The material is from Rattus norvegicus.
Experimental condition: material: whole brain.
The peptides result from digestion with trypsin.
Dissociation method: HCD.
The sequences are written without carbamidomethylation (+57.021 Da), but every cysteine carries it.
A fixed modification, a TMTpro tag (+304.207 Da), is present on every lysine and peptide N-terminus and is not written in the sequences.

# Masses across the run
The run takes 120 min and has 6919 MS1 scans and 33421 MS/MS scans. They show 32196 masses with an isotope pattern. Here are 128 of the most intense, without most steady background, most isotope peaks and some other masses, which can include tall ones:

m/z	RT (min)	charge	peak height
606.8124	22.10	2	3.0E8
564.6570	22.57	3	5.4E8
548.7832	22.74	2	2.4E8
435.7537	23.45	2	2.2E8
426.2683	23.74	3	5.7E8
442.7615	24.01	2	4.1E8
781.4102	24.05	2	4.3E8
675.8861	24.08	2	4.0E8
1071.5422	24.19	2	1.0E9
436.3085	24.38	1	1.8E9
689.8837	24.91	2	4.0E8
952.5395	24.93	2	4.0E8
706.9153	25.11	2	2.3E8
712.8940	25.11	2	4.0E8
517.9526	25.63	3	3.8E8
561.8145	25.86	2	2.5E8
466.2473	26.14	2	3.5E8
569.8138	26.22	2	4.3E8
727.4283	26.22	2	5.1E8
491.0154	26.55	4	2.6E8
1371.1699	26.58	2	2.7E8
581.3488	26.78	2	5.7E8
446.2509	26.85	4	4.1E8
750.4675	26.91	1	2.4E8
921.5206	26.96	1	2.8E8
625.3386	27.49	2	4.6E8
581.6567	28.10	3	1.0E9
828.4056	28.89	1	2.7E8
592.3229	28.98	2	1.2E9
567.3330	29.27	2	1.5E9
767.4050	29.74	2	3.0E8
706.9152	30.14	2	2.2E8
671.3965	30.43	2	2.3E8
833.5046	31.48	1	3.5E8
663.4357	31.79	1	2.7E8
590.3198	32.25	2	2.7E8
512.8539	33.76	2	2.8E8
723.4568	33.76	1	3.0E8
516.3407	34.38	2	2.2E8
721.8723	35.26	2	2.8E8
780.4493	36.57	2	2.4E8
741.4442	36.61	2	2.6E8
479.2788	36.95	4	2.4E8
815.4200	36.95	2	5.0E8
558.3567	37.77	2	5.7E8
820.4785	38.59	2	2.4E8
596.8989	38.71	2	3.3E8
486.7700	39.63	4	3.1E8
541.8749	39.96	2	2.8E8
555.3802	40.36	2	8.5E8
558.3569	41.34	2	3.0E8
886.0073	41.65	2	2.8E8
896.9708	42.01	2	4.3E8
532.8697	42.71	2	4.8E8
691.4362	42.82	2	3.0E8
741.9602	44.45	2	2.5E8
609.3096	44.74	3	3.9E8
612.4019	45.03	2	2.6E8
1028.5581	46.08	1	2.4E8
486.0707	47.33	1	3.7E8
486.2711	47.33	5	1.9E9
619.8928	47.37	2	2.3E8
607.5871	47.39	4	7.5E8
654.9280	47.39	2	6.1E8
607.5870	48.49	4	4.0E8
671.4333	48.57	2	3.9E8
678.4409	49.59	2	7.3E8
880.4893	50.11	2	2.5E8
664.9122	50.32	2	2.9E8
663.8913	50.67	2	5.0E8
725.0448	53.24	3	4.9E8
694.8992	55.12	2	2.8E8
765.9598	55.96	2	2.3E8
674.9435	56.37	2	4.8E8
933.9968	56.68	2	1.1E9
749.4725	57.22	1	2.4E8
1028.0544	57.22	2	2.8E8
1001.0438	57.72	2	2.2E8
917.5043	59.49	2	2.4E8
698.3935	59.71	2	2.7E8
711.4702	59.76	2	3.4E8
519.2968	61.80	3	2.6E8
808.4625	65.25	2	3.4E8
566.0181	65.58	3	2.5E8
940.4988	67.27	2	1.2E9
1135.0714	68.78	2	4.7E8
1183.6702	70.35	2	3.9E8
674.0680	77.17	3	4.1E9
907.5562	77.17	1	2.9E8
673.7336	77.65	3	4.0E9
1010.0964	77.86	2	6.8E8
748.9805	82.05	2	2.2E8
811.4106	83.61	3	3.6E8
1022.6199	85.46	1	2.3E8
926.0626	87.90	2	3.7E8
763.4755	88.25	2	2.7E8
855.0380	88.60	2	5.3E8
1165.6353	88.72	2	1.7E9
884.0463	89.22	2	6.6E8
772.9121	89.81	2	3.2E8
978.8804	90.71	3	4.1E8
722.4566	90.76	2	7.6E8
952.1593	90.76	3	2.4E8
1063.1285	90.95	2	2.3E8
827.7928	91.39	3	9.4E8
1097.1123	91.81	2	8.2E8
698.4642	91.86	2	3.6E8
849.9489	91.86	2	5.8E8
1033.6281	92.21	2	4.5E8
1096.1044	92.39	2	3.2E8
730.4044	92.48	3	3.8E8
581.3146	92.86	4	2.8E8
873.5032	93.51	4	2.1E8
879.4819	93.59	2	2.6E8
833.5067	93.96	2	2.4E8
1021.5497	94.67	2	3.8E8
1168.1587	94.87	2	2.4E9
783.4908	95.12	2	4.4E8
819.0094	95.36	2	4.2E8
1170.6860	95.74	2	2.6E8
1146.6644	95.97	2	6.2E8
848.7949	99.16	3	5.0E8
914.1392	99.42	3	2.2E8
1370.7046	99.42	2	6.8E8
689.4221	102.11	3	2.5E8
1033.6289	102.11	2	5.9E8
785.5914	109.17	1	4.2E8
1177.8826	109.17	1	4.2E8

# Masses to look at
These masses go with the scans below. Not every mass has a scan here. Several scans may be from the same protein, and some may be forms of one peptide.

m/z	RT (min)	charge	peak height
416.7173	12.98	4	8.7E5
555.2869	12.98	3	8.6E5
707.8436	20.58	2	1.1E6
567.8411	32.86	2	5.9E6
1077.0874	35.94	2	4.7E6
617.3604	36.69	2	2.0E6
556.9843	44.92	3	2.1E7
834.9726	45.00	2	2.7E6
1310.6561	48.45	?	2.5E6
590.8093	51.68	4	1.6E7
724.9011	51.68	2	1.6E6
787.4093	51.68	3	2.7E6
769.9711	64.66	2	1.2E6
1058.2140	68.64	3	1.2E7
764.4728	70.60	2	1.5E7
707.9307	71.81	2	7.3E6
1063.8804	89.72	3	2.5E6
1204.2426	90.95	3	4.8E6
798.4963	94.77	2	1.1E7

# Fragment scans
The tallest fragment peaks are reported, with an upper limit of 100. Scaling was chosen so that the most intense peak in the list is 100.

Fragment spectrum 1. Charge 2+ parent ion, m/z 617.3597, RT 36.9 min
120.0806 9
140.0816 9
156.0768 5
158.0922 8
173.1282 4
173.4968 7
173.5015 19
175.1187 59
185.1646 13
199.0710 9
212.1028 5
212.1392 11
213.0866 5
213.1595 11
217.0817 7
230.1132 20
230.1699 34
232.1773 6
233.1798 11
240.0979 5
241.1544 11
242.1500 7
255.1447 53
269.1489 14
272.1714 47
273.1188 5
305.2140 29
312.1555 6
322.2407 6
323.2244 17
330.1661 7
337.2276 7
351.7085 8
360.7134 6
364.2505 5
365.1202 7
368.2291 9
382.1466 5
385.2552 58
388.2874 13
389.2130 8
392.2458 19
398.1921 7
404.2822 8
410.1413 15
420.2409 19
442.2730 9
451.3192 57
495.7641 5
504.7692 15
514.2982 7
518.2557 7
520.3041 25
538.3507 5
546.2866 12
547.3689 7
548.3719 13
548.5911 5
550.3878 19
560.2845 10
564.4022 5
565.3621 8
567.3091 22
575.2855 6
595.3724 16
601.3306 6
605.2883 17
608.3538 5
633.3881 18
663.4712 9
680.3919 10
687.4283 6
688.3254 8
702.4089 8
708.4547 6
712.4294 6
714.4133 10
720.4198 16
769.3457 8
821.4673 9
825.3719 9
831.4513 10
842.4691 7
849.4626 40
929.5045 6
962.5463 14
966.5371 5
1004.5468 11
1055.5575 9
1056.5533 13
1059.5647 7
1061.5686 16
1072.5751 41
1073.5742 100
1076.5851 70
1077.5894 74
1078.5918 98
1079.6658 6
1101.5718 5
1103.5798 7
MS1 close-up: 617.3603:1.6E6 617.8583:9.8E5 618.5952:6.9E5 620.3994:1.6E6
Suggested sequence: NTISEIPR - 0.99
Source protein: Leucine-rich repeat-containing protein 39 (Lrrc39, D3ZXS4)
Peak assignments: y1+ = 175.1187, y3+ = 385.2552, y2-NH3+ = 255.1447, y2+ = 272.1714, b5+ = 849.4626, intact tag = 305.2140, b2+ = 520.3041, b3+ = 633.3881, b4+ = 720.4198, b6+ = 962.5463, b5-H2O+ = 831.4513, y6+ = 714.4133, a5+ = 821.4673, y3-NH3+ = 368.2291, b4-H2O+ = 702.4089, y1-NH3+ = 158.0922, y4+ = 514.2982, internal ISE = 330.1661, internal ISE-H2O = 312.1555, y5+ = 601.3306, p-H2O++ = 608.3538

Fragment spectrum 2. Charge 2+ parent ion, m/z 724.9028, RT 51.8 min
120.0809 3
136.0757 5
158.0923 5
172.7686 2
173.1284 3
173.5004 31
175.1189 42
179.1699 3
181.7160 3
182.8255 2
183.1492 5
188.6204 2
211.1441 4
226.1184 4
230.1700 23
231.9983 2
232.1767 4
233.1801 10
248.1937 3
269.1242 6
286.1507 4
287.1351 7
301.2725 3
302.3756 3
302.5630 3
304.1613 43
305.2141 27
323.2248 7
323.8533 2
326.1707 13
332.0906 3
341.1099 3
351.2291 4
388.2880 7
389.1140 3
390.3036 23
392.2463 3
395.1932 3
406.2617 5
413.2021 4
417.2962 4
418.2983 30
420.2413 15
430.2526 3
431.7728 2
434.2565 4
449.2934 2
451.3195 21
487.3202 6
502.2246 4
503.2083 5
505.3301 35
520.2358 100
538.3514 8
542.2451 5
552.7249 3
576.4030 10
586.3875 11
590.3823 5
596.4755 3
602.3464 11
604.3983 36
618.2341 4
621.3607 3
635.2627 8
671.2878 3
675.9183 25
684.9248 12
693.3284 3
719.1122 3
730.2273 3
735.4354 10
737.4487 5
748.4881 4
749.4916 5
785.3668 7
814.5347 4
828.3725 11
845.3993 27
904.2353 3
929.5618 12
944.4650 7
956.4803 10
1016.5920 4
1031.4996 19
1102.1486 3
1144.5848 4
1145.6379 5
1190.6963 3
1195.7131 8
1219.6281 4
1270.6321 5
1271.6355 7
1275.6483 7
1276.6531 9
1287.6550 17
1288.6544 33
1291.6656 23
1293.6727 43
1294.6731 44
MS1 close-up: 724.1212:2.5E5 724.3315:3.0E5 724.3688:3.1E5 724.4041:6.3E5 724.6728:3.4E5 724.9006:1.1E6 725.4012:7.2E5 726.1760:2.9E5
Suggested sequence: ISVPLDSEER - 0.90
Source protein: Semaphorin 4B (Sema4b, F1LSV0)
Peak assignments: y4+ = 520.2358, y2+ = 304.1613, y1+ = 175.1189, b3+ = 604.3983, b2+ = 505.3301, b1+ = 418.2983, y7+ = 845.3993, intact tag = 305.2141, a1+ = 390.3036, y9+ = 1031.4996, internal PLD = 326.1707, b6+ = 929.5618, b3-H2O+ = 586.3875, y7-NH3+ = 828.3725, a3+ = 576.4030, y5+ = 635.2627, y2-NH3+ = 287.1351, y8+ = 944.4650, b2-H2O+ = 487.3202, b8+ = 1145.6379, internal PLDSE = 542.2451, internal PL-CO = 183.1492, y4-NH3+ = 503.2083, y1-NH3+ = 158.0923, y4-H2O+ = 502.2246, internal PLDS = 413.2021, y2-H2O+ = 286.1507, y5-NH3+ = 618.2341, b5+ = 814.5347, b7+ = 1016.5920, internal PL = 211.1441, internal PLDSEE = 671.2878

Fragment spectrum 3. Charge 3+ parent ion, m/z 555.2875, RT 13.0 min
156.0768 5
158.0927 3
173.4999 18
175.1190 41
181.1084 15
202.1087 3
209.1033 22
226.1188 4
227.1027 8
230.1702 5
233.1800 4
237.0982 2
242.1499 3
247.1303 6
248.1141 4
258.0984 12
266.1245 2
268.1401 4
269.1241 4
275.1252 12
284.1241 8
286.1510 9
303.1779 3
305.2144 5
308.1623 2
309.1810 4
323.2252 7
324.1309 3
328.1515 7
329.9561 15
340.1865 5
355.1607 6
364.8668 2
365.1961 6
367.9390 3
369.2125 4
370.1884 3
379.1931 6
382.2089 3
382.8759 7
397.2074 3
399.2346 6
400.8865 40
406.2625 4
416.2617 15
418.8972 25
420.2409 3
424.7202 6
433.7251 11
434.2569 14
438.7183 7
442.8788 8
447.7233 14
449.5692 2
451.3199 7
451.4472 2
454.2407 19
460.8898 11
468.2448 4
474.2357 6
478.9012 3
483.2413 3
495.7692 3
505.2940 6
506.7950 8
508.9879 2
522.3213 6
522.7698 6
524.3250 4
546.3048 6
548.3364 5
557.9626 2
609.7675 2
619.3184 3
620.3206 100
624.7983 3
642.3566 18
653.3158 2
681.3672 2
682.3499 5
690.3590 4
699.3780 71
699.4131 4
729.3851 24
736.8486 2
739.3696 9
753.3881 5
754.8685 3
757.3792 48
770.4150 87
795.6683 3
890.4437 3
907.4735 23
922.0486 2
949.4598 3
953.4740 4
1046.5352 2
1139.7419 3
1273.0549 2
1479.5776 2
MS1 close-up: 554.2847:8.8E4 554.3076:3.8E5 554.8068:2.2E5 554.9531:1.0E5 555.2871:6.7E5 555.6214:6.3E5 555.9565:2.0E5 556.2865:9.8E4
Suggested sequence: EADHHAGPELQR - 0.99
Source protein: Sodium bicarbonate cotransporter 3 (Slc4a7, Q9R1N3)
Peak assignments: b3+ = 620.3206, y7+ = 770.4150, y6+ = 699.3780, b4+ = 757.3792, y1+ = 175.1190, a4+ = 729.3851, y8+ = 907.4735, internal HA = 209.1033, y8++ = 454.2407, y5+ = 642.3566, y3+ = 416.2617, internal HA-CO = 181.1084, b1+ = 434.2569, b5++ = 447.7233, internal HH = 275.1252, b4-H2O+ = 739.3696, y2-NH3+ = 286.1510, internal PE = 227.1027, internal GPE = 284.1241, b5-H2O++ = 438.7183, y9++ = 522.7698, b6-H2O++ = 474.2357, b4++ = 379.1931, b2+ = 505.2940, y3-NH3+ = 399.2346, internal AGPE = 355.1607, internal HH-CO = 247.1303, y6-NH3+ = 682.3499, y7-NH3+ = 753.3881, intact tag = 305.2144, internal PEL = 340.1865, internal AGP = 226.1188, a1+ = 406.2625, internal PELQ = 468.2448, b6++ = 483.2413, internal LQ = 242.1499, internal GPEL = 397.2074, b9++ = 624.7983, y2+ = 303.1779, y1-NH3+ = 158.0927, internal ADH = 324.1309, b4-H2O++ = 370.1884, y8-NH3+ = 890.4437, y6-H2O+ = 681.3672, internal HAG = 266.1245

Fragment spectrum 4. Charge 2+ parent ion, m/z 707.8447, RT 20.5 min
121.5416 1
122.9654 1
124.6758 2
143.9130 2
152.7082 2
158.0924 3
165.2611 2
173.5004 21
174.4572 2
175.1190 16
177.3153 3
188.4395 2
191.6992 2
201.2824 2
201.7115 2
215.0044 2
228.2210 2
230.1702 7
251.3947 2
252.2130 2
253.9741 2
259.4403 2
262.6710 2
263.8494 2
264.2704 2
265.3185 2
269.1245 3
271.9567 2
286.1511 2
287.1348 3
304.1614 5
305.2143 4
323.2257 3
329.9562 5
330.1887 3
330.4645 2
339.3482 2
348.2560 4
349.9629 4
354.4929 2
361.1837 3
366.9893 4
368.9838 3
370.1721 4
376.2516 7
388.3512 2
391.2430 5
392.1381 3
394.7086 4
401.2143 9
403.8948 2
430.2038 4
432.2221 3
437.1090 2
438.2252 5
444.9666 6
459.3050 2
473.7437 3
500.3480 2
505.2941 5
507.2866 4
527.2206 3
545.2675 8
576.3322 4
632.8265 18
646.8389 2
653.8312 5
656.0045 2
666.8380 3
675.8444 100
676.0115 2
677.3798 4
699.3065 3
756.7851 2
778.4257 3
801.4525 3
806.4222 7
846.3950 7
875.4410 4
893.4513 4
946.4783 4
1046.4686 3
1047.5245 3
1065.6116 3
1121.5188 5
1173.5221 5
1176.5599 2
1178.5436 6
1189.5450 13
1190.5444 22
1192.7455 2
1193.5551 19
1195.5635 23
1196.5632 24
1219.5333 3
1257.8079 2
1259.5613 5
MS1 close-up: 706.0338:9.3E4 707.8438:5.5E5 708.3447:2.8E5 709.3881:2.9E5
Suggested sequence: AEATESAM[+15.9949]ER - 0.90
Source protein: Heterogeneous nuclear ribonucleoproteins A2/B1 (Hnrnpa2b1, A0ABK0KZ59)
Peak assignments: p-CH4SO++ = 675.8444, y1+ = 175.1190, y5-CH4SO+ = 545.2675, y8-CH4SO+ = 846.3950, b5+ = 806.4222, b1+ = 376.2516, y2+ = 304.1614, b2+ = 505.2941, b6+ = 893.4513, intact tag = 305.2143, b6-H2O+ = 875.4410, b3+ = 576.3322, a1+ = 348.2560, b7-H2O+ = 946.4783, b4+ = 677.3798, b8-CH4SO+ = 1047.5245, a5+ = 778.4257, y2-NH3+ = 287.1348, y1-NH3+ = 158.0924, y2-H2O+ = 286.1511

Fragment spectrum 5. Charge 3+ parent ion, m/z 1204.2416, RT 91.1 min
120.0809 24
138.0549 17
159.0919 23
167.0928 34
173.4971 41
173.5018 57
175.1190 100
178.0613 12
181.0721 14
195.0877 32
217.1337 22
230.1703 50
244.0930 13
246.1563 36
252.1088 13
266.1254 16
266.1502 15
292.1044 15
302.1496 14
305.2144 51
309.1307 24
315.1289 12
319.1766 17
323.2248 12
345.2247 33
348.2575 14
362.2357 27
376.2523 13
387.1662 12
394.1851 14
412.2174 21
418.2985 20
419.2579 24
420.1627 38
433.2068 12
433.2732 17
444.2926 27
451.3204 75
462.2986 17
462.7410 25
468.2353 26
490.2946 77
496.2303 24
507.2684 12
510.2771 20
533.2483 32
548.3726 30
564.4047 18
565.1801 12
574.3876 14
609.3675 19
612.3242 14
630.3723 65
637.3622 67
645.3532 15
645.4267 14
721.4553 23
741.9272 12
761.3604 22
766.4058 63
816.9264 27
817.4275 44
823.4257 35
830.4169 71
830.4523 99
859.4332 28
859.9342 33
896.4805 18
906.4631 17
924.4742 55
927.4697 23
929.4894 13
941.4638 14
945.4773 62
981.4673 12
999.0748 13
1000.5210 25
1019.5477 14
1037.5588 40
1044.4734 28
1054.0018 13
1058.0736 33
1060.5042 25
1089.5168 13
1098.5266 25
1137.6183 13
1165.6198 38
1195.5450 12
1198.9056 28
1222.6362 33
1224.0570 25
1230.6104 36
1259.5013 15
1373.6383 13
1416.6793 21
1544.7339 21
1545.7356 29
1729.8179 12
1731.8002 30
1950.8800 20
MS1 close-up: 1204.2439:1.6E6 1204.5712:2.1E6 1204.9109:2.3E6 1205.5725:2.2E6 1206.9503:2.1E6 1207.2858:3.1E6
Suggested sequence: GGAFEGTLQGPFGHGYGEGAGEGIDDAEWVVAR - 0.99
Source protein: EH domain-containing protein 3 (Ehd3, Q8R491)
Peak assignments: y1+ = 175.1190, y7+ = 830.4523, b3+ = 490.2946, b4+ = 637.3622, y5+ = 630.3723, b5+ = 766.4058, y8+ = 945.4773, b7+ = 924.4742, intact tag = 305.2144, b8+ = 1037.5588, b9+ = 1165.6198, y11+ = 1230.6104, y2+ = 246.1563, b6+ = 823.4257, internal GH-CO = 167.0928, b10+ = 1222.6362, b15++ iso1 = 859.9342, y3+ = 345.2247, internal GH = 195.0877, y15+ iso1 = 1545.7356, b15++ = 859.4332, y20++ = 1044.4734, b1+ = 362.2357, y4+ = 444.2926, y9+ = 1060.5042, b2+ = 419.2579, imm(F) = 120.0809, internal PFGHG = 496.2303, y8-H2O+ = 927.4697, imm(W) = 159.0919, y13+ = 1416.6793, y15+ = 1544.7339, y19+ = 1950.8800, a4+ = 609.3675, a7+ = 896.4805, b7-H2O+ = 906.4631, a3+ = 462.2986, internal GPF = 302.1496, b8-H2O+ = 1019.5477, internal GHG = 252.1088, b20-NH3++ = 1089.5168, a9+ = 1137.6183, b19-NH3++ = 1054.0018, internal GEG = 244.0930, internal GEGA = 315.1289, internal AEW = 387.1662

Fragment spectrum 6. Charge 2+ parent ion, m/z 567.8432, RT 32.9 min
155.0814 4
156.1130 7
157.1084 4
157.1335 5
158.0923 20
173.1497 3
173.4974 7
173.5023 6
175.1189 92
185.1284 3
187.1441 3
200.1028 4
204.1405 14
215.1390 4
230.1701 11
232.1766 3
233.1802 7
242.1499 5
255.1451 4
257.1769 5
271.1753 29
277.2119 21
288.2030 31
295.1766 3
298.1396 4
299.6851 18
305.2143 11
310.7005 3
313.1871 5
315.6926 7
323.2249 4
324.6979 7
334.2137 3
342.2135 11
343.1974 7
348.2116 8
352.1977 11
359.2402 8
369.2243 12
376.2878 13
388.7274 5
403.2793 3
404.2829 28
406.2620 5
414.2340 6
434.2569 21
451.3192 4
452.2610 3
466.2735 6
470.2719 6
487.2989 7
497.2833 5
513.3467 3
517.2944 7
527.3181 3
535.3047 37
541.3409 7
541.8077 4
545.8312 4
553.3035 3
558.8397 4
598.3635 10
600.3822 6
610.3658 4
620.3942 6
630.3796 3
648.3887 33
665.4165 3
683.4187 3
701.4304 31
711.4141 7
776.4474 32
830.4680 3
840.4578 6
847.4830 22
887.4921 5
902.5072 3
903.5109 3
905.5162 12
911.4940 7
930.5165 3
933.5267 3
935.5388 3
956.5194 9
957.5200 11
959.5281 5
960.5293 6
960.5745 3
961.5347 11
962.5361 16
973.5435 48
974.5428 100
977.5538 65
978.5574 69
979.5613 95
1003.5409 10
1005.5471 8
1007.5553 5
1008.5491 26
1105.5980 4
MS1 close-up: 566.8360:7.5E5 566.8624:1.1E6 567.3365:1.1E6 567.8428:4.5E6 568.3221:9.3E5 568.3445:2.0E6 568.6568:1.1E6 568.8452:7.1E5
Suggested sequence: ETIQALR - 0.99
Source protein: RAB11-binding protein RELCH (Relch, A0A8I5ZRA1)
Peak assignments: y1+ = 175.1189, b2+ = 535.3047, b3+ = 648.3887, b4+ = 776.4474, y6+ = 701.4304, y2+ = 288.2030, y2-NH3+ = 271.1753, b5+ = 847.4830, b1+ = 434.2569, y1-NH3+ = 158.0923, y3-NH3+ = 342.2135, intact tag = 305.2143, y3+ = 359.2402, internal TIQ = 343.1974, y4+ = 487.2989, b2-H2O+ = 517.2944, y5+ = 600.3822, a3+ = 620.3942, y4-NH3+ = 470.2719, internal TIQA = 414.2340, internal IQA = 313.1871, a1+ = 406.2620, y1-H2O+ = 157.1084, p-H2O++ = 558.8397, b3-H2O+ = 630.3796, y6-H2O+ = 683.4187, b6+ = 960.5745

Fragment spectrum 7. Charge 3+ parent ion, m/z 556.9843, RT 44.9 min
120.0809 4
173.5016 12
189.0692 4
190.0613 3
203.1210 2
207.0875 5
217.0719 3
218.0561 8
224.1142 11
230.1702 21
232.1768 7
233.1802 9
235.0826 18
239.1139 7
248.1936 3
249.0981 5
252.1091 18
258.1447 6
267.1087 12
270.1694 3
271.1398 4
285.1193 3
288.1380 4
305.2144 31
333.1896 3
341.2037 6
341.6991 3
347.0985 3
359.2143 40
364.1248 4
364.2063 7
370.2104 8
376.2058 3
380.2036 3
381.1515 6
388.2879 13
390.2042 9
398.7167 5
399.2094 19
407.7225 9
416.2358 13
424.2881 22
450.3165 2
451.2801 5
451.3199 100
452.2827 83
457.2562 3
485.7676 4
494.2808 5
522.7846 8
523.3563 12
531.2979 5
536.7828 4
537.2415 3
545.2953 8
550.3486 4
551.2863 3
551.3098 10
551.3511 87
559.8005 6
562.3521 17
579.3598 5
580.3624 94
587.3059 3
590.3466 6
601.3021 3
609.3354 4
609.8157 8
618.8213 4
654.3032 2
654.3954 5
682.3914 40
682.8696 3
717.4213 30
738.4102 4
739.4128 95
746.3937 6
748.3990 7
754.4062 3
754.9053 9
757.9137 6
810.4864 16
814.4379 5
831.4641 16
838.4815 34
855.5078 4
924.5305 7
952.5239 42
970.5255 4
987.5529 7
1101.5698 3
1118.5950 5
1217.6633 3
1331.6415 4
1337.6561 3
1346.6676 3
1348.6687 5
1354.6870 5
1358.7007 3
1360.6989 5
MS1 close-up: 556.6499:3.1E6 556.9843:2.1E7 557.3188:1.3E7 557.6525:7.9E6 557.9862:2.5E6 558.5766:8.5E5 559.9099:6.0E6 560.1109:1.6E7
Suggested sequence: FVMGVNHEK - 0.99
Source protein: Glyceraldehyde-3-phosphate dehydrogenase (Gapdh, P04797)
Peak assignments: y1+ = 451.3199, b4+ = 739.4128, y2+ = 580.3624, b2+ = 551.3511, b1+ = 452.2827, b6+ = 952.5239, b3+ = 682.3914, y3++ = 359.2143, b5+ = 838.4815, intact tag = 305.2144, y3+ = 717.4213, a1+ = 424.2881, internal NH = 252.1091, y2-H2O+ = 562.3521, y4+ = 831.4641, a5+ = 810.4864, y4++ = 416.2358, a2+ = 523.3563, internal HE = 267.1087, internal NH-CO = 224.1142, p-NH3+++ = 551.3098, y4-NH3++ = 407.7225, b7++ = 545.2953, b8++ = 609.8157, y6+ = 987.5529, internal HE-CO = 239.1139, a6+ = 924.5305, internal NHE = 381.1515, y7++ = 559.8005, y7+ = 1118.5950, internal HE-H2O = 249.0981, a3+ = 654.3954, y6++ = 494.2808, y4-NH3+ = 814.4379, internal VMG = 288.1380, imm(F) = 120.0809, y6-NH3++ = 485.7676, internal MG = 189.0692, b7-NH3++ = 536.7828, y8++ = 609.3354, internal GVN = 271.1398, y6-NH3+ = 970.5255, y7-NH3+ = 1101.5698, y5-NH3++ = 457.2562, y8+ = 1217.6633, y7-NH3++ = 551.2863, b8-NH3++ = 601.3021

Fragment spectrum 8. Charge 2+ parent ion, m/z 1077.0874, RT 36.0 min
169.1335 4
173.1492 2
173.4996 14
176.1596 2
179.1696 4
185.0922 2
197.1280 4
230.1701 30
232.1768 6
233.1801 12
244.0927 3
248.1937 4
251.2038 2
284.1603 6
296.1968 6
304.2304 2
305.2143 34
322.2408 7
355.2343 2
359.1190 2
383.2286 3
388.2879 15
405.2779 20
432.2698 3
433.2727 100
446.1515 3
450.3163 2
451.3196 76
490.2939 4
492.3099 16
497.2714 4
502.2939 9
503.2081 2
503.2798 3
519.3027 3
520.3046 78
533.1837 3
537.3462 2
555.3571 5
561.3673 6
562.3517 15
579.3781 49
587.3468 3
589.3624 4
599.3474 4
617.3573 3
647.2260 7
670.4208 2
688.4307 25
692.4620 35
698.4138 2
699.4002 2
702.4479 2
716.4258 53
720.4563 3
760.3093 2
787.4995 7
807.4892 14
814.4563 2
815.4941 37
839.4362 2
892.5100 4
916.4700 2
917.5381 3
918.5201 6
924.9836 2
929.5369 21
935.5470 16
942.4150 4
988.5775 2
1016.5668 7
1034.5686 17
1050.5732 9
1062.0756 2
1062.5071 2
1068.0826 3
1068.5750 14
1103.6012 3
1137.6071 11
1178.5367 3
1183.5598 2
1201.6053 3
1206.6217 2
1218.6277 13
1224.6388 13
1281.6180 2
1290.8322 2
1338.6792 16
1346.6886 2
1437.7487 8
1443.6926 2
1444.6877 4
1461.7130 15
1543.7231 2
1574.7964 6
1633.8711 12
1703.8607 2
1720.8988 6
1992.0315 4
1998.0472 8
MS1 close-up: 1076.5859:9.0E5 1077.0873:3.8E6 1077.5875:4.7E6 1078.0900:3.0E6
Suggested sequence: QSPVVNSSDQDIQK - 0.99
Source protein: RAB11-binding protein RELCH (Relch, A0A8I5ZRA1)
Peak assignments: b1+ = 433.2727, b2+ = 520.3046, y1+ = 451.3196, b4+ = 716.4258, y2+ = 579.3781, b5+ = 815.4941, y3+ = 692.4620, intact tag = 305.2143, a4+ = 688.4307, b6+ = 929.5369, a1+ = 405.2779, a2+ = 492.3099, y9+ = 1338.6792, y5+ = 935.5470, b11+ = 1461.7130, y2-NH3+ = 562.3517, p-NH3++ = 1068.5750, y4+ = 807.4892, y8+ = 1224.6388, b9+ = 1218.6277, y12+ = 1633.8711, y7+ = 1137.6071, y6+ = 1050.5732, b2-H2O+ = 502.2939, y10+ = 1437.7487, a5+ = 787.4995, b7+ = 1016.5668, y5-NH3+ = 918.5201, y13+ = 1720.8988, internal PVV = 296.1968, internal SPV = 284.1603, y2-H2O+ = 561.3673, b12+ = 1574.7964, a3+ = 589.3624, b3-H2O+ = 599.3474, internal PVVNS = 497.2714, internal PV-CO = 169.1335, b11-NH3+ = 1444.6877, internal PV = 197.1280, internal SPVV = 383.2286, b8+ = 1103.6012, internal DQ = 244.0927, b2-NH3+ = 503.2798, y5-H2O+ = 917.5381, p-H2O++ = 1068.0826, b3+ = 617.3573, internal SDQD = 446.1515, b9-NH3+ = 1201.6053, b10+ = 1346.6886, b11-H2O+ = 1443.6926, internal DQD = 359.1190, y8-H2O+ = 1206.6217, a7+ = 988.5775, internal SP = 185.0922, b4-NH3+ = 699.4002, b4-H2O+ = 698.4138

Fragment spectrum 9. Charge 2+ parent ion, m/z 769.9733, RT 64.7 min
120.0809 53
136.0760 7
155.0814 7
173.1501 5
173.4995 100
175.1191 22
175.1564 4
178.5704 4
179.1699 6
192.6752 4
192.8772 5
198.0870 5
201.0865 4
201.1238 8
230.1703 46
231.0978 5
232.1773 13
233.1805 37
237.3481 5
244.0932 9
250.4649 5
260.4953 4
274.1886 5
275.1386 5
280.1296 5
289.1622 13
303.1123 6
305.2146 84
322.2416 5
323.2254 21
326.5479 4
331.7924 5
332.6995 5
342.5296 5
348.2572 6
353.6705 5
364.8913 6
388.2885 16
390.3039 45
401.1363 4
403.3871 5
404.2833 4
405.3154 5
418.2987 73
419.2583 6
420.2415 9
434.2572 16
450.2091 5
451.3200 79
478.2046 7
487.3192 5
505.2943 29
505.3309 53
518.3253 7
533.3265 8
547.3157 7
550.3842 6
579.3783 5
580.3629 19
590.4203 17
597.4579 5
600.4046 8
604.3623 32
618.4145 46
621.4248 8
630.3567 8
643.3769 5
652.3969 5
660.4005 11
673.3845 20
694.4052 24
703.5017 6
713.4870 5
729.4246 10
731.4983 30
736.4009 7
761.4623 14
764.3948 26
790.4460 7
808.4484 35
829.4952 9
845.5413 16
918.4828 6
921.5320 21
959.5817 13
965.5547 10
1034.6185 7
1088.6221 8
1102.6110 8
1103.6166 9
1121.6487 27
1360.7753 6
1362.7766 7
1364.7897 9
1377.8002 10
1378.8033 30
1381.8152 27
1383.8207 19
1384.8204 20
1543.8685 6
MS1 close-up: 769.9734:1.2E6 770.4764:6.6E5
Suggested sequence: ISLLNNEK - 0.99
Source protein: RAB11-binding protein RELCH (Relch, A0A8I5ZRA1)
Peak assignments: intact tag = 305.2146, y1+ = 451.3200, b1+ = 418.2987, b2+ = 505.3309, b3+ = 618.4145, a1+ = 390.3039, y4+ = 808.4484, b4+ = 731.4983, y7+ = 1121.6487, y3+ = 694.4052, y5+ = 921.5320, y2+ = 580.3629, a3+ = 590.4203, b5+ = 845.5413, p-NH3++ = 761.4623, b6+ = 959.5817, b7+ = 1088.6221, b3-H2O+ = 600.4046, y6+ = 1034.6185, a4+ = 703.5017, b4-H2O+ = 713.4870, b2-H2O+ = 487.3192

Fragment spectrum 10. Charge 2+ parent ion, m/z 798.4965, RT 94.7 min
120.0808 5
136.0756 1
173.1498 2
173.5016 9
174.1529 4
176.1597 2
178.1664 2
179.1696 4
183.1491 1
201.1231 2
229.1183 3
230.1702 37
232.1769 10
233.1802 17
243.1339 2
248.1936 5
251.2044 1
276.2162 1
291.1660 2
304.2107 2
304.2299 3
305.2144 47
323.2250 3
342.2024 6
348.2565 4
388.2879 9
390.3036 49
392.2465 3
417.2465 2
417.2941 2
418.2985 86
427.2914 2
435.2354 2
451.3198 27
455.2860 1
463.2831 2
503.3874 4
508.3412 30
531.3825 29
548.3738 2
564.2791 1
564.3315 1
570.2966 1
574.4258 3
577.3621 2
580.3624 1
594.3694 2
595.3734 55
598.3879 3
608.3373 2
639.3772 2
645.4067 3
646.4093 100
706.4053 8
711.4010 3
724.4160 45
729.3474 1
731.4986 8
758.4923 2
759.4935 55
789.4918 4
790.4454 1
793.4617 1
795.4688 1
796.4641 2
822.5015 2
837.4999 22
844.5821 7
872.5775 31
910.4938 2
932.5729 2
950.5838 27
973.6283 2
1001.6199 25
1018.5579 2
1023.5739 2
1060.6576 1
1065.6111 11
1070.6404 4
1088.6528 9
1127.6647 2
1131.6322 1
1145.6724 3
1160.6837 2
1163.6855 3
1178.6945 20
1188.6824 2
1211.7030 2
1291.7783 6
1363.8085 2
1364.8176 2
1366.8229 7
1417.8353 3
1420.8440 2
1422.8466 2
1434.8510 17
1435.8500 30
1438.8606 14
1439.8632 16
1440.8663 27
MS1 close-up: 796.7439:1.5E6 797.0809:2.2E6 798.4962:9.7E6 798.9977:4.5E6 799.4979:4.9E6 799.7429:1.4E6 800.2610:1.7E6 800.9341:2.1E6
Suggested sequence: ILDLIESGK - 0.99
Source protein: Aldehyde dehydrogenase 1A1 (Aldh1a1, P51647) (or a close relative)
Peak assignments: b3+ = 646.4093, b1+ = 418.2985, b4+ = 759.4935, y3+ = 595.3734, a1+ = 390.3036, intact tag = 305.2144, y4+ = 724.4160, b5+ = 872.5775, y2+ = 508.3412, b2+ = 531.3825, y6+ = 950.5838, y1+ = 451.3198, b6+ = 1001.6199, y5+ = 837.4999, y8+ = 1178.6945, y7+ = 1065.6111, b7+ = 1088.6528, y4-H2O+ = 706.4053, a4+ = 731.4986, a5+ = 844.5821, internal LDL = 342.2024, a2+ = 503.3874, p-H2O++ = 789.4918, b7-H2O+ = 1070.6404, b8+ = 1145.6724, internal LD = 229.1183, b8-H2O+ = 1127.6647, y3-H2O+ = 577.3621, internal LD-CO = 201.1231, internal IE = 243.1339, a6+ = 973.6283, y6-H2O+ = 932.5729, y8-H2O+ = 1160.6837, a7+ = 1060.6576, internal LDLI = 455.2860

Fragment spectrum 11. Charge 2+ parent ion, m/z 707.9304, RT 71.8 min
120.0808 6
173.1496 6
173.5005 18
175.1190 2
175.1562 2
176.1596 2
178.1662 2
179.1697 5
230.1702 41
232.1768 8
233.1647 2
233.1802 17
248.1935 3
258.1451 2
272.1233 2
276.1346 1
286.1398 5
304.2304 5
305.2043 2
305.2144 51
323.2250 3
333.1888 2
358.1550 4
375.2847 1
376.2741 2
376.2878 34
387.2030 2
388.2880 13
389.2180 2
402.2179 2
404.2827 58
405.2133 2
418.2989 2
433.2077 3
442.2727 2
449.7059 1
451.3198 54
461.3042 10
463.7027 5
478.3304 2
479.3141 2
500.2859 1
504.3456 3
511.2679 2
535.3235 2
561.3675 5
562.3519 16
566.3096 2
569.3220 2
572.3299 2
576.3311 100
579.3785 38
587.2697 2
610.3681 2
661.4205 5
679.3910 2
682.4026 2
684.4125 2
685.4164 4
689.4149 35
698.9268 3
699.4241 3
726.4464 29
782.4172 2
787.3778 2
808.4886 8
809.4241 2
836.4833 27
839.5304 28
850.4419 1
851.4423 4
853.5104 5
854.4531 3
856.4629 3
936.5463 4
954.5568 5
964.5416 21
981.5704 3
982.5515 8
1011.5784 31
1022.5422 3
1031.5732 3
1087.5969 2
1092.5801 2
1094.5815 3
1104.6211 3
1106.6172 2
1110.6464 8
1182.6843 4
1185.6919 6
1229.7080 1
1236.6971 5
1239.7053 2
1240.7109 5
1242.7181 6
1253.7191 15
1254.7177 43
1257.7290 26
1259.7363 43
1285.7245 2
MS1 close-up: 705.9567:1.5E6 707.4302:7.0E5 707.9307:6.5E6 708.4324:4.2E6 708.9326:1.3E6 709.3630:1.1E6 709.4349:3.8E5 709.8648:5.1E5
Suggested sequence: VGDLFQK - 0.99
Source protein: Breakpoint cluster region protein (Bcr, F1LXF1)
Peak assignments: b3+ = 576.3311, b1+ = 404.2827, y1+ = 451.3198, intact tag = 305.2144, y2+ = 579.3785, b4+ = 689.4149, a1+ = 376.2878, y6+ = 1011.5784, y3+ = 726.4464, y4+ = 839.5304, b5+ = 836.4833, b6+ = 964.5416, y2-NH3+ = 562.3519, b2+ = 461.3042, a5+ = 808.4886, imm(F) = 120.0808, y2-H2O+ = 561.3675, y5+ = 954.5568, a4+ = 661.4205, internal GDL = 286.1398, y5-H2O+ = 936.5463, internal GDLF = 433.2077, p-NH3++ = 699.4241, p-H2O++ = 698.9268, internal LFQ = 389.2180, internal FQ = 276.1346

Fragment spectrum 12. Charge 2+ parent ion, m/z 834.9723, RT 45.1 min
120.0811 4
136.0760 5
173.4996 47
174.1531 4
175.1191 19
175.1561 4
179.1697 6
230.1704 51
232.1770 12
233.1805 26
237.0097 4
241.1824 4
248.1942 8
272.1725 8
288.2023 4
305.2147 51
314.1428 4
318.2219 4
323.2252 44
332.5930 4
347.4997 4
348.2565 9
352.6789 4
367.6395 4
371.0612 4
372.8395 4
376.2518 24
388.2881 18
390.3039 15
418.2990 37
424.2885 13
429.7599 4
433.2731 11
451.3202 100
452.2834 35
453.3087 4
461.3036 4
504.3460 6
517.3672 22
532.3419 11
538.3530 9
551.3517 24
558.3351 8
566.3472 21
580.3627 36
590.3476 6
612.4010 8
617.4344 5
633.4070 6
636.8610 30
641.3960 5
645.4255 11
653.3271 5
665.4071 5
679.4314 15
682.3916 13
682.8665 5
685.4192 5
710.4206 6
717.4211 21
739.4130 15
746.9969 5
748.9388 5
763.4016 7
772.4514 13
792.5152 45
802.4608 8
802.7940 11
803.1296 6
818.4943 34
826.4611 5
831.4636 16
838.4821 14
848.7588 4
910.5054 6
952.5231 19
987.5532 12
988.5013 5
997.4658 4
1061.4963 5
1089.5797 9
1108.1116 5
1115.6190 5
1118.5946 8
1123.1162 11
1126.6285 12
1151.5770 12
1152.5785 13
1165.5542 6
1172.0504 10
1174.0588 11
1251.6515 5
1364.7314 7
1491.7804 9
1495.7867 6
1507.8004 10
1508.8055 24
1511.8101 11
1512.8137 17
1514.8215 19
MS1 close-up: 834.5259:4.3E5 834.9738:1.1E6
Same neutral mass as scan 7, in a different charge state and at about the same time. Shared peaks include that scan's b5+, b6+, y1+, y2+, y3+, y4+, y6+ and y7+.
Suggested sequence: FVMGVNHEK - 0.99
Source protein: Glyceraldehyde-3-phosphate dehydrogenase (Gapdh, P04797)
Peak assignments: y1+ = 451.3202, intact tag = 305.2147, y2+ = 580.3627, b1+ = 452.2834, b2+ = 551.3517, y3+ = 717.4211, b6+ = 952.5231, y4+ = 831.4636, b4+ = 739.4130, b5+ = 838.4821, b3+ = 682.3916, a1+ = 424.2885, y6+ = 987.5532, b7+ = 1089.5797, y7+ = 1118.5946, p-NH3++ = 826.4611, imm(F) = 120.0811

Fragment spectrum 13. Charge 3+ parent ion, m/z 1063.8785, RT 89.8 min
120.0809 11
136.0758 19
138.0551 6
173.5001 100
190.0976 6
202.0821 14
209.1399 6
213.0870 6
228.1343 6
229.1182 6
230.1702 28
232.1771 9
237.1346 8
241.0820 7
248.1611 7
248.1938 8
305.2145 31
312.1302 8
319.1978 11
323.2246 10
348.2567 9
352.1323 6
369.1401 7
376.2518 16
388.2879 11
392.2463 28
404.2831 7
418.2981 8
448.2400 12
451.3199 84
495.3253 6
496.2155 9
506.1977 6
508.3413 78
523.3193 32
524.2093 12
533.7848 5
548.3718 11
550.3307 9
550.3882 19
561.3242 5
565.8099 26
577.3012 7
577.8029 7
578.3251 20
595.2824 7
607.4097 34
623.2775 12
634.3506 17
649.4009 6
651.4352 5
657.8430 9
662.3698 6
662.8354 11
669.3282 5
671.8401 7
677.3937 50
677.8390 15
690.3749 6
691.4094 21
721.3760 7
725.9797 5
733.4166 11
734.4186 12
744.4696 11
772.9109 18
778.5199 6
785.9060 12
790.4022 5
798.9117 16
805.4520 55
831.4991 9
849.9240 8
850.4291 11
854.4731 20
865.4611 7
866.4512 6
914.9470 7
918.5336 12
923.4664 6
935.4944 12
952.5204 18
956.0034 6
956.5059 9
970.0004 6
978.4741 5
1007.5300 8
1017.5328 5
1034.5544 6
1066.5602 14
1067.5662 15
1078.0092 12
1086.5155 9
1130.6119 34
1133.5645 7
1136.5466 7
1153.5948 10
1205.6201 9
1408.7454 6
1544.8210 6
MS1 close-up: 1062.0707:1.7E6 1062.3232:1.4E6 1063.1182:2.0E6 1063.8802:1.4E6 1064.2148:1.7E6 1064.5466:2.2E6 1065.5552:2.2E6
Suggested sequence: SWVQFNSNSQLMYGLPDSSHVGK - 0.99
Source protein: Dystroglycan 1 (Dag1, F1M8K0)
Peak assignments: y1+ = 451.3199, y2+ = 508.3413, b4+ = 805.4520, b3+ = 677.3937, y8+ = 1130.6119, y3+ = 607.4097, intact tag = 305.2145, b1+ = 392.2463, y8++ = 565.8099, b2+ = 578.3251, imm(Y) = 136.0758, b5+ = 952.5204, b6+ iso1 = 1067.5662, b6+ = 1066.5602, y6+ = 918.5336, internal PDSSHV = 623.2775, internal PDSSH = 524.2093, b5-NH3+ = 935.4944, imm(F) = 120.0809, y4+ = 744.4696, b7+ = 1153.5948, y5+ = 831.4991, a2+ = 550.3307, internal SSH = 312.1302, a3+ = 649.4009, internal MYG = 352.1323

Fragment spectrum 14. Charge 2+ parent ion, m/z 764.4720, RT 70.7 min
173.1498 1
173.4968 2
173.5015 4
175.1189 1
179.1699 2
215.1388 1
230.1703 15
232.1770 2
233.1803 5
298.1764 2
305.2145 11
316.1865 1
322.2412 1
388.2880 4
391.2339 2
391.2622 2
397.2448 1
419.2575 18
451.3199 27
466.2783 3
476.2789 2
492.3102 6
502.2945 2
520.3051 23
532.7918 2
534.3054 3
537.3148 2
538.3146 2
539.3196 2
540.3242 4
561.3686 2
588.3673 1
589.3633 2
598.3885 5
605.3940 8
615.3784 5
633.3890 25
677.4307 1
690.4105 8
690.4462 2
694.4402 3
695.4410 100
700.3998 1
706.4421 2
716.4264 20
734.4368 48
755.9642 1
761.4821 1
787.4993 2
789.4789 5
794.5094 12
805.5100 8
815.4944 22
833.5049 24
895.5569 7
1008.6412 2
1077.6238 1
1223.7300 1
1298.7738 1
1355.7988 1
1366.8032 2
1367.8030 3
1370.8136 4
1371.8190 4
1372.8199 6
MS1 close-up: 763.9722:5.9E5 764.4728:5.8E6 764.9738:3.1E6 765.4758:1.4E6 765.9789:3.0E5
Suggested sequence: NTITVPFK - 0.99
Source protein: Purine-rich element-binding protein gamma (Purg, A6IVT5)
Peak assignments: y3+ = 695.4410, b4+ = 734.4368, y1+ = 451.3199, b3+ = 633.3890, b5+ = 833.5049, b2+ = 520.3051, b5-H2O+ = 815.4944, b4-H2O+ = 716.4264, b1+ = 419.2575, y4+ = 794.5094, intact tag = 305.2145, a5+ = 805.5100, a3+ = 605.3940, y5+ = 895.5569, a2+ = 492.3102, y2+ = 598.3885, b3-H2O+ = 615.3784, y6+ = 1008.6412, a4+ = 706.4421, b2-H2O+ = 502.2945, a1+ = 391.2622, internal TVP = 298.1764, p-NH3++ = 755.9642, b7+ = 1077.6238, internal TIT = 316.1865, internal TI = 215.1388, y3-H2O+ = 677.4307

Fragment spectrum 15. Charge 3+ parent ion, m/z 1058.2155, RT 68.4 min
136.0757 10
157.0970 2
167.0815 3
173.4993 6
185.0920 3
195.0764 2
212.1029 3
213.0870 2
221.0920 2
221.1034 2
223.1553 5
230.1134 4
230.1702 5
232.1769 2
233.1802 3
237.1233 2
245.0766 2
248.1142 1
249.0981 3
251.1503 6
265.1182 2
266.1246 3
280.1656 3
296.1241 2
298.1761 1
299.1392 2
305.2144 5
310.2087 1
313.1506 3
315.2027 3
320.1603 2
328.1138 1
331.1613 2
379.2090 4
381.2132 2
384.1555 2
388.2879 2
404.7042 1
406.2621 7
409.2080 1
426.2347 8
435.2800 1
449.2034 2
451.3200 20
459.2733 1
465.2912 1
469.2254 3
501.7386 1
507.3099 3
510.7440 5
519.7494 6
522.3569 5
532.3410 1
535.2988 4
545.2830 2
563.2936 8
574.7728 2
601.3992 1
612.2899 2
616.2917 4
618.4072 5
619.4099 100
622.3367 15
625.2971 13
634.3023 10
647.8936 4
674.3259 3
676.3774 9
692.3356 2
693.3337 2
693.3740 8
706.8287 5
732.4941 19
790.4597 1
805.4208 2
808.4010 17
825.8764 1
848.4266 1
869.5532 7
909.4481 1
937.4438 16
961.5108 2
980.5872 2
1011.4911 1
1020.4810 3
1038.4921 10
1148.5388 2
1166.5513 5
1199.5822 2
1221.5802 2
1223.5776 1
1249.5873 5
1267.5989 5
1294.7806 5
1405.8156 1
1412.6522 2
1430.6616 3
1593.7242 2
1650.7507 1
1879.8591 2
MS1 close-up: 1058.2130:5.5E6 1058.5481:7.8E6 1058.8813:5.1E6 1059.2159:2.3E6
Suggested sequence: TTDADETQTYYGVEPSLQHLPAK - 0.99
Source protein: Ermin (Ermn, Q5RJL0)
Peak assignments: y3+ = 619.4099, y1+ = 451.3200, y4+ = 732.4941, b5+ = 808.4010, b6+ = 937.4438, b3+ = 622.3367, imm(Y) = 136.0757, b7+ = 1038.4921, internal PSLQHL = 676.3774, internal PSLQH = 563.2936, internal PSLQ = 426.2347, b4+ = 693.3740, y5+ = 869.5532, b1+ = 406.2621, internal HL = 251.1503, intact tag = 305.2144, y2+ = 522.3569, b9-H2O+ = 1249.5873, b8+ = 1166.5513, y9+ = 1294.7806, internal HL-CO = 223.1553, b9+ = 1267.5989, internal LQH = 379.2090, y9++ = 647.8936, internal TQ = 230.1134, internal TQ-H2O = 212.1029, internal TQT-H2O = 313.1506, internal QH = 266.1246, internal PSL-H2O = 280.1656, b10+ = 1430.6616, b7-H2O+ = 1020.4810, internal PS-H2O = 167.0815, b2+ = 507.3099, internal PS = 185.0920, internal YGVE = 449.2034, b10-H2O+ = 1412.6522, internal YYG = 384.1555, internal YG = 221.0920, b8-H2O+ = 1148.5388, internal TY-CO = 237.1233, internal TY = 265.1182, internal GV = 157.0970, y6-NH3+ = 980.5872, internal TQT = 331.1613, b11+ = 1593.7242, internal DE = 245.0766, internal YGV = 320.1603, b12+ = 1650.7507, y12++ = 790.4597, y3++ = 310.2087, y3-H2O+ = 601.3992, a6+ = 909.4481, y5++ = 435.2800, internal PSL = 298.1761, y10-H2O+ = 1405.8156

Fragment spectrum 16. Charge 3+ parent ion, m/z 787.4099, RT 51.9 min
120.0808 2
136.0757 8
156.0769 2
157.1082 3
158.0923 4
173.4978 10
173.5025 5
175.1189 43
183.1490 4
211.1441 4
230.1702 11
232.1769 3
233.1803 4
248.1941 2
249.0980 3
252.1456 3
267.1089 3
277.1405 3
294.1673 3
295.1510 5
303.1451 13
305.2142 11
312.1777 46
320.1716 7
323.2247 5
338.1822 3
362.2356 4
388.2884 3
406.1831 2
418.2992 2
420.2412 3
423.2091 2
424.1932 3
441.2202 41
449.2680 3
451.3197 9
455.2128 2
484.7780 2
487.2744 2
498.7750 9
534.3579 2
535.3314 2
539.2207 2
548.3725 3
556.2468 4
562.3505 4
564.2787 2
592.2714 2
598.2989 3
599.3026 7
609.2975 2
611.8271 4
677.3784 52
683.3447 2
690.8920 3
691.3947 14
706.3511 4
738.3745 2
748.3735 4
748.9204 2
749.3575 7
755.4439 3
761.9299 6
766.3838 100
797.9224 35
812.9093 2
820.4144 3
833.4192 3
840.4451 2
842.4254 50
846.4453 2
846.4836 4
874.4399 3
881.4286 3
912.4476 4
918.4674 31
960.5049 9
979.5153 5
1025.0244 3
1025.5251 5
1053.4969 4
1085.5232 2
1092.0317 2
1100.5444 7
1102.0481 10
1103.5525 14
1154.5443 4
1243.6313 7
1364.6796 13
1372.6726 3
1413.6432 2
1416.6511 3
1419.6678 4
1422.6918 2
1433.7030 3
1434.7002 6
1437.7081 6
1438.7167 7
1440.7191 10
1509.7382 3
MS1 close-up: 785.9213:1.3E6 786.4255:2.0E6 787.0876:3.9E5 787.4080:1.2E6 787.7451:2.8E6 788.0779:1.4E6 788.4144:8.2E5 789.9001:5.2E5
Suggested sequence: GSLDYRPLTTADPIDEHR - 0.99
Source protein: Kinesin-like protein KIF2A (Kif2a, Q9WV63)
Peak assignments: y6+ = 766.3838, b4+ = 677.3784, y14++ = 842.4254, y2+ = 312.1777, y1+ = 175.1189, y3+ = 441.2202, b12++ = 797.9224, y12+ = 1364.6796, intact tag = 305.2142, b6++ = 498.7750, b15++ = 960.5049, imm(Y) = 136.0757, internal YR = 320.1716, internal PLTTAD = 599.3026, y6-NH3+ = 749.3575, b6-NH3+ = 979.5153, b16++ iso1 = 1025.5251, y2-NH3+ = 295.1510, internal PL-CO = 183.1490, y10+ = 1154.5443, y4+ = 556.2468, b3+ = 562.3505, y6-H2O+ = 748.3735, internal PL = 211.1441, y9+ = 1053.4969, y1-NH3+ = 158.0923, b1+ = 362.2356, b16++ = 1025.0244, y3-NH3+ = 424.1932, y14-H2O++ = 833.4192, internal EH = 267.1089, internal EH-H2O = 249.0980, y2-H2O+ = 294.1673, b2+ = 449.2680, y1-H2O+ = 157.1082, y3-H2O+ = 423.2091, internal PIDEH = 592.2714, a3+ = 534.3579, y4-NH3+ = 539.2207, b13++ = 846.4453, b5+ = 840.4451, internal PIDE = 455.2128

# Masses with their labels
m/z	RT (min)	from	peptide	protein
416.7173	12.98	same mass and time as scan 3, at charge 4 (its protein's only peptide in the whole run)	EADHHAGPELQR	Slc4a7 (rests on one peptide)
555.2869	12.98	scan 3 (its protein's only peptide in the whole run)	EADHHAGPELQR	Slc4a7 (rests on one peptide)
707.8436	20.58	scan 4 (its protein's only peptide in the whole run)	AEATESAM[+15.9949]ER	Hnrnpa2b1 (rests on one peptide)
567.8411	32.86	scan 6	ETIQALR	Relch
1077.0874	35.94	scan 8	QSPVVNSSDQDIQK	Relch
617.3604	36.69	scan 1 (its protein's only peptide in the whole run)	NTISEIPR	Lrrc39 (rests on one peptide)
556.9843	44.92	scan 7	FVMGVNHEK	Gapdh
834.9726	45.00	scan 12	FVMGVNHEK	Gapdh
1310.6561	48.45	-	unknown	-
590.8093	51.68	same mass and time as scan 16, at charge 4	GSLDYRPLTTADPIDEHR	Kif2a
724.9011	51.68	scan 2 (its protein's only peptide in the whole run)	ISVPLDSEER	Sema4b (rests on one peptide)
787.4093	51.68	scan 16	GSLDYRPLTTADPIDEHR	Kif2a
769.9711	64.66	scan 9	ISLLNNEK	Relch
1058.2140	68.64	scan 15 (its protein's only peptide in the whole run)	TTDADETQTYYGVEPSLQHLPAK	Ermn (rests on one peptide)
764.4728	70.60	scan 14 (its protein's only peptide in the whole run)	NTITVPFK	Purg (rests on one peptide)
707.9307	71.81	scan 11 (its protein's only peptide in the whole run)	VGDLFQK	Bcr (rests on one peptide)
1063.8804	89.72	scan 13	SWVQFNSNSQLMYGLPDSSHVGK	Dag1
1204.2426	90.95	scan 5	GGAFEGTLQGPFGHGYGEGAGEGIDDAEWVVAR	Ehd3
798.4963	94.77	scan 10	ILDLIESGK	Aldh1a1 (or a close relative)

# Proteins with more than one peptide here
- Scans 6, 8 and 9: 3 peptides of RAB11-binding protein RELCH (Relch, A0A8I5ZRA1). These scans cover residues 216-222, 366-373 and 421-434 of its 1226 residues.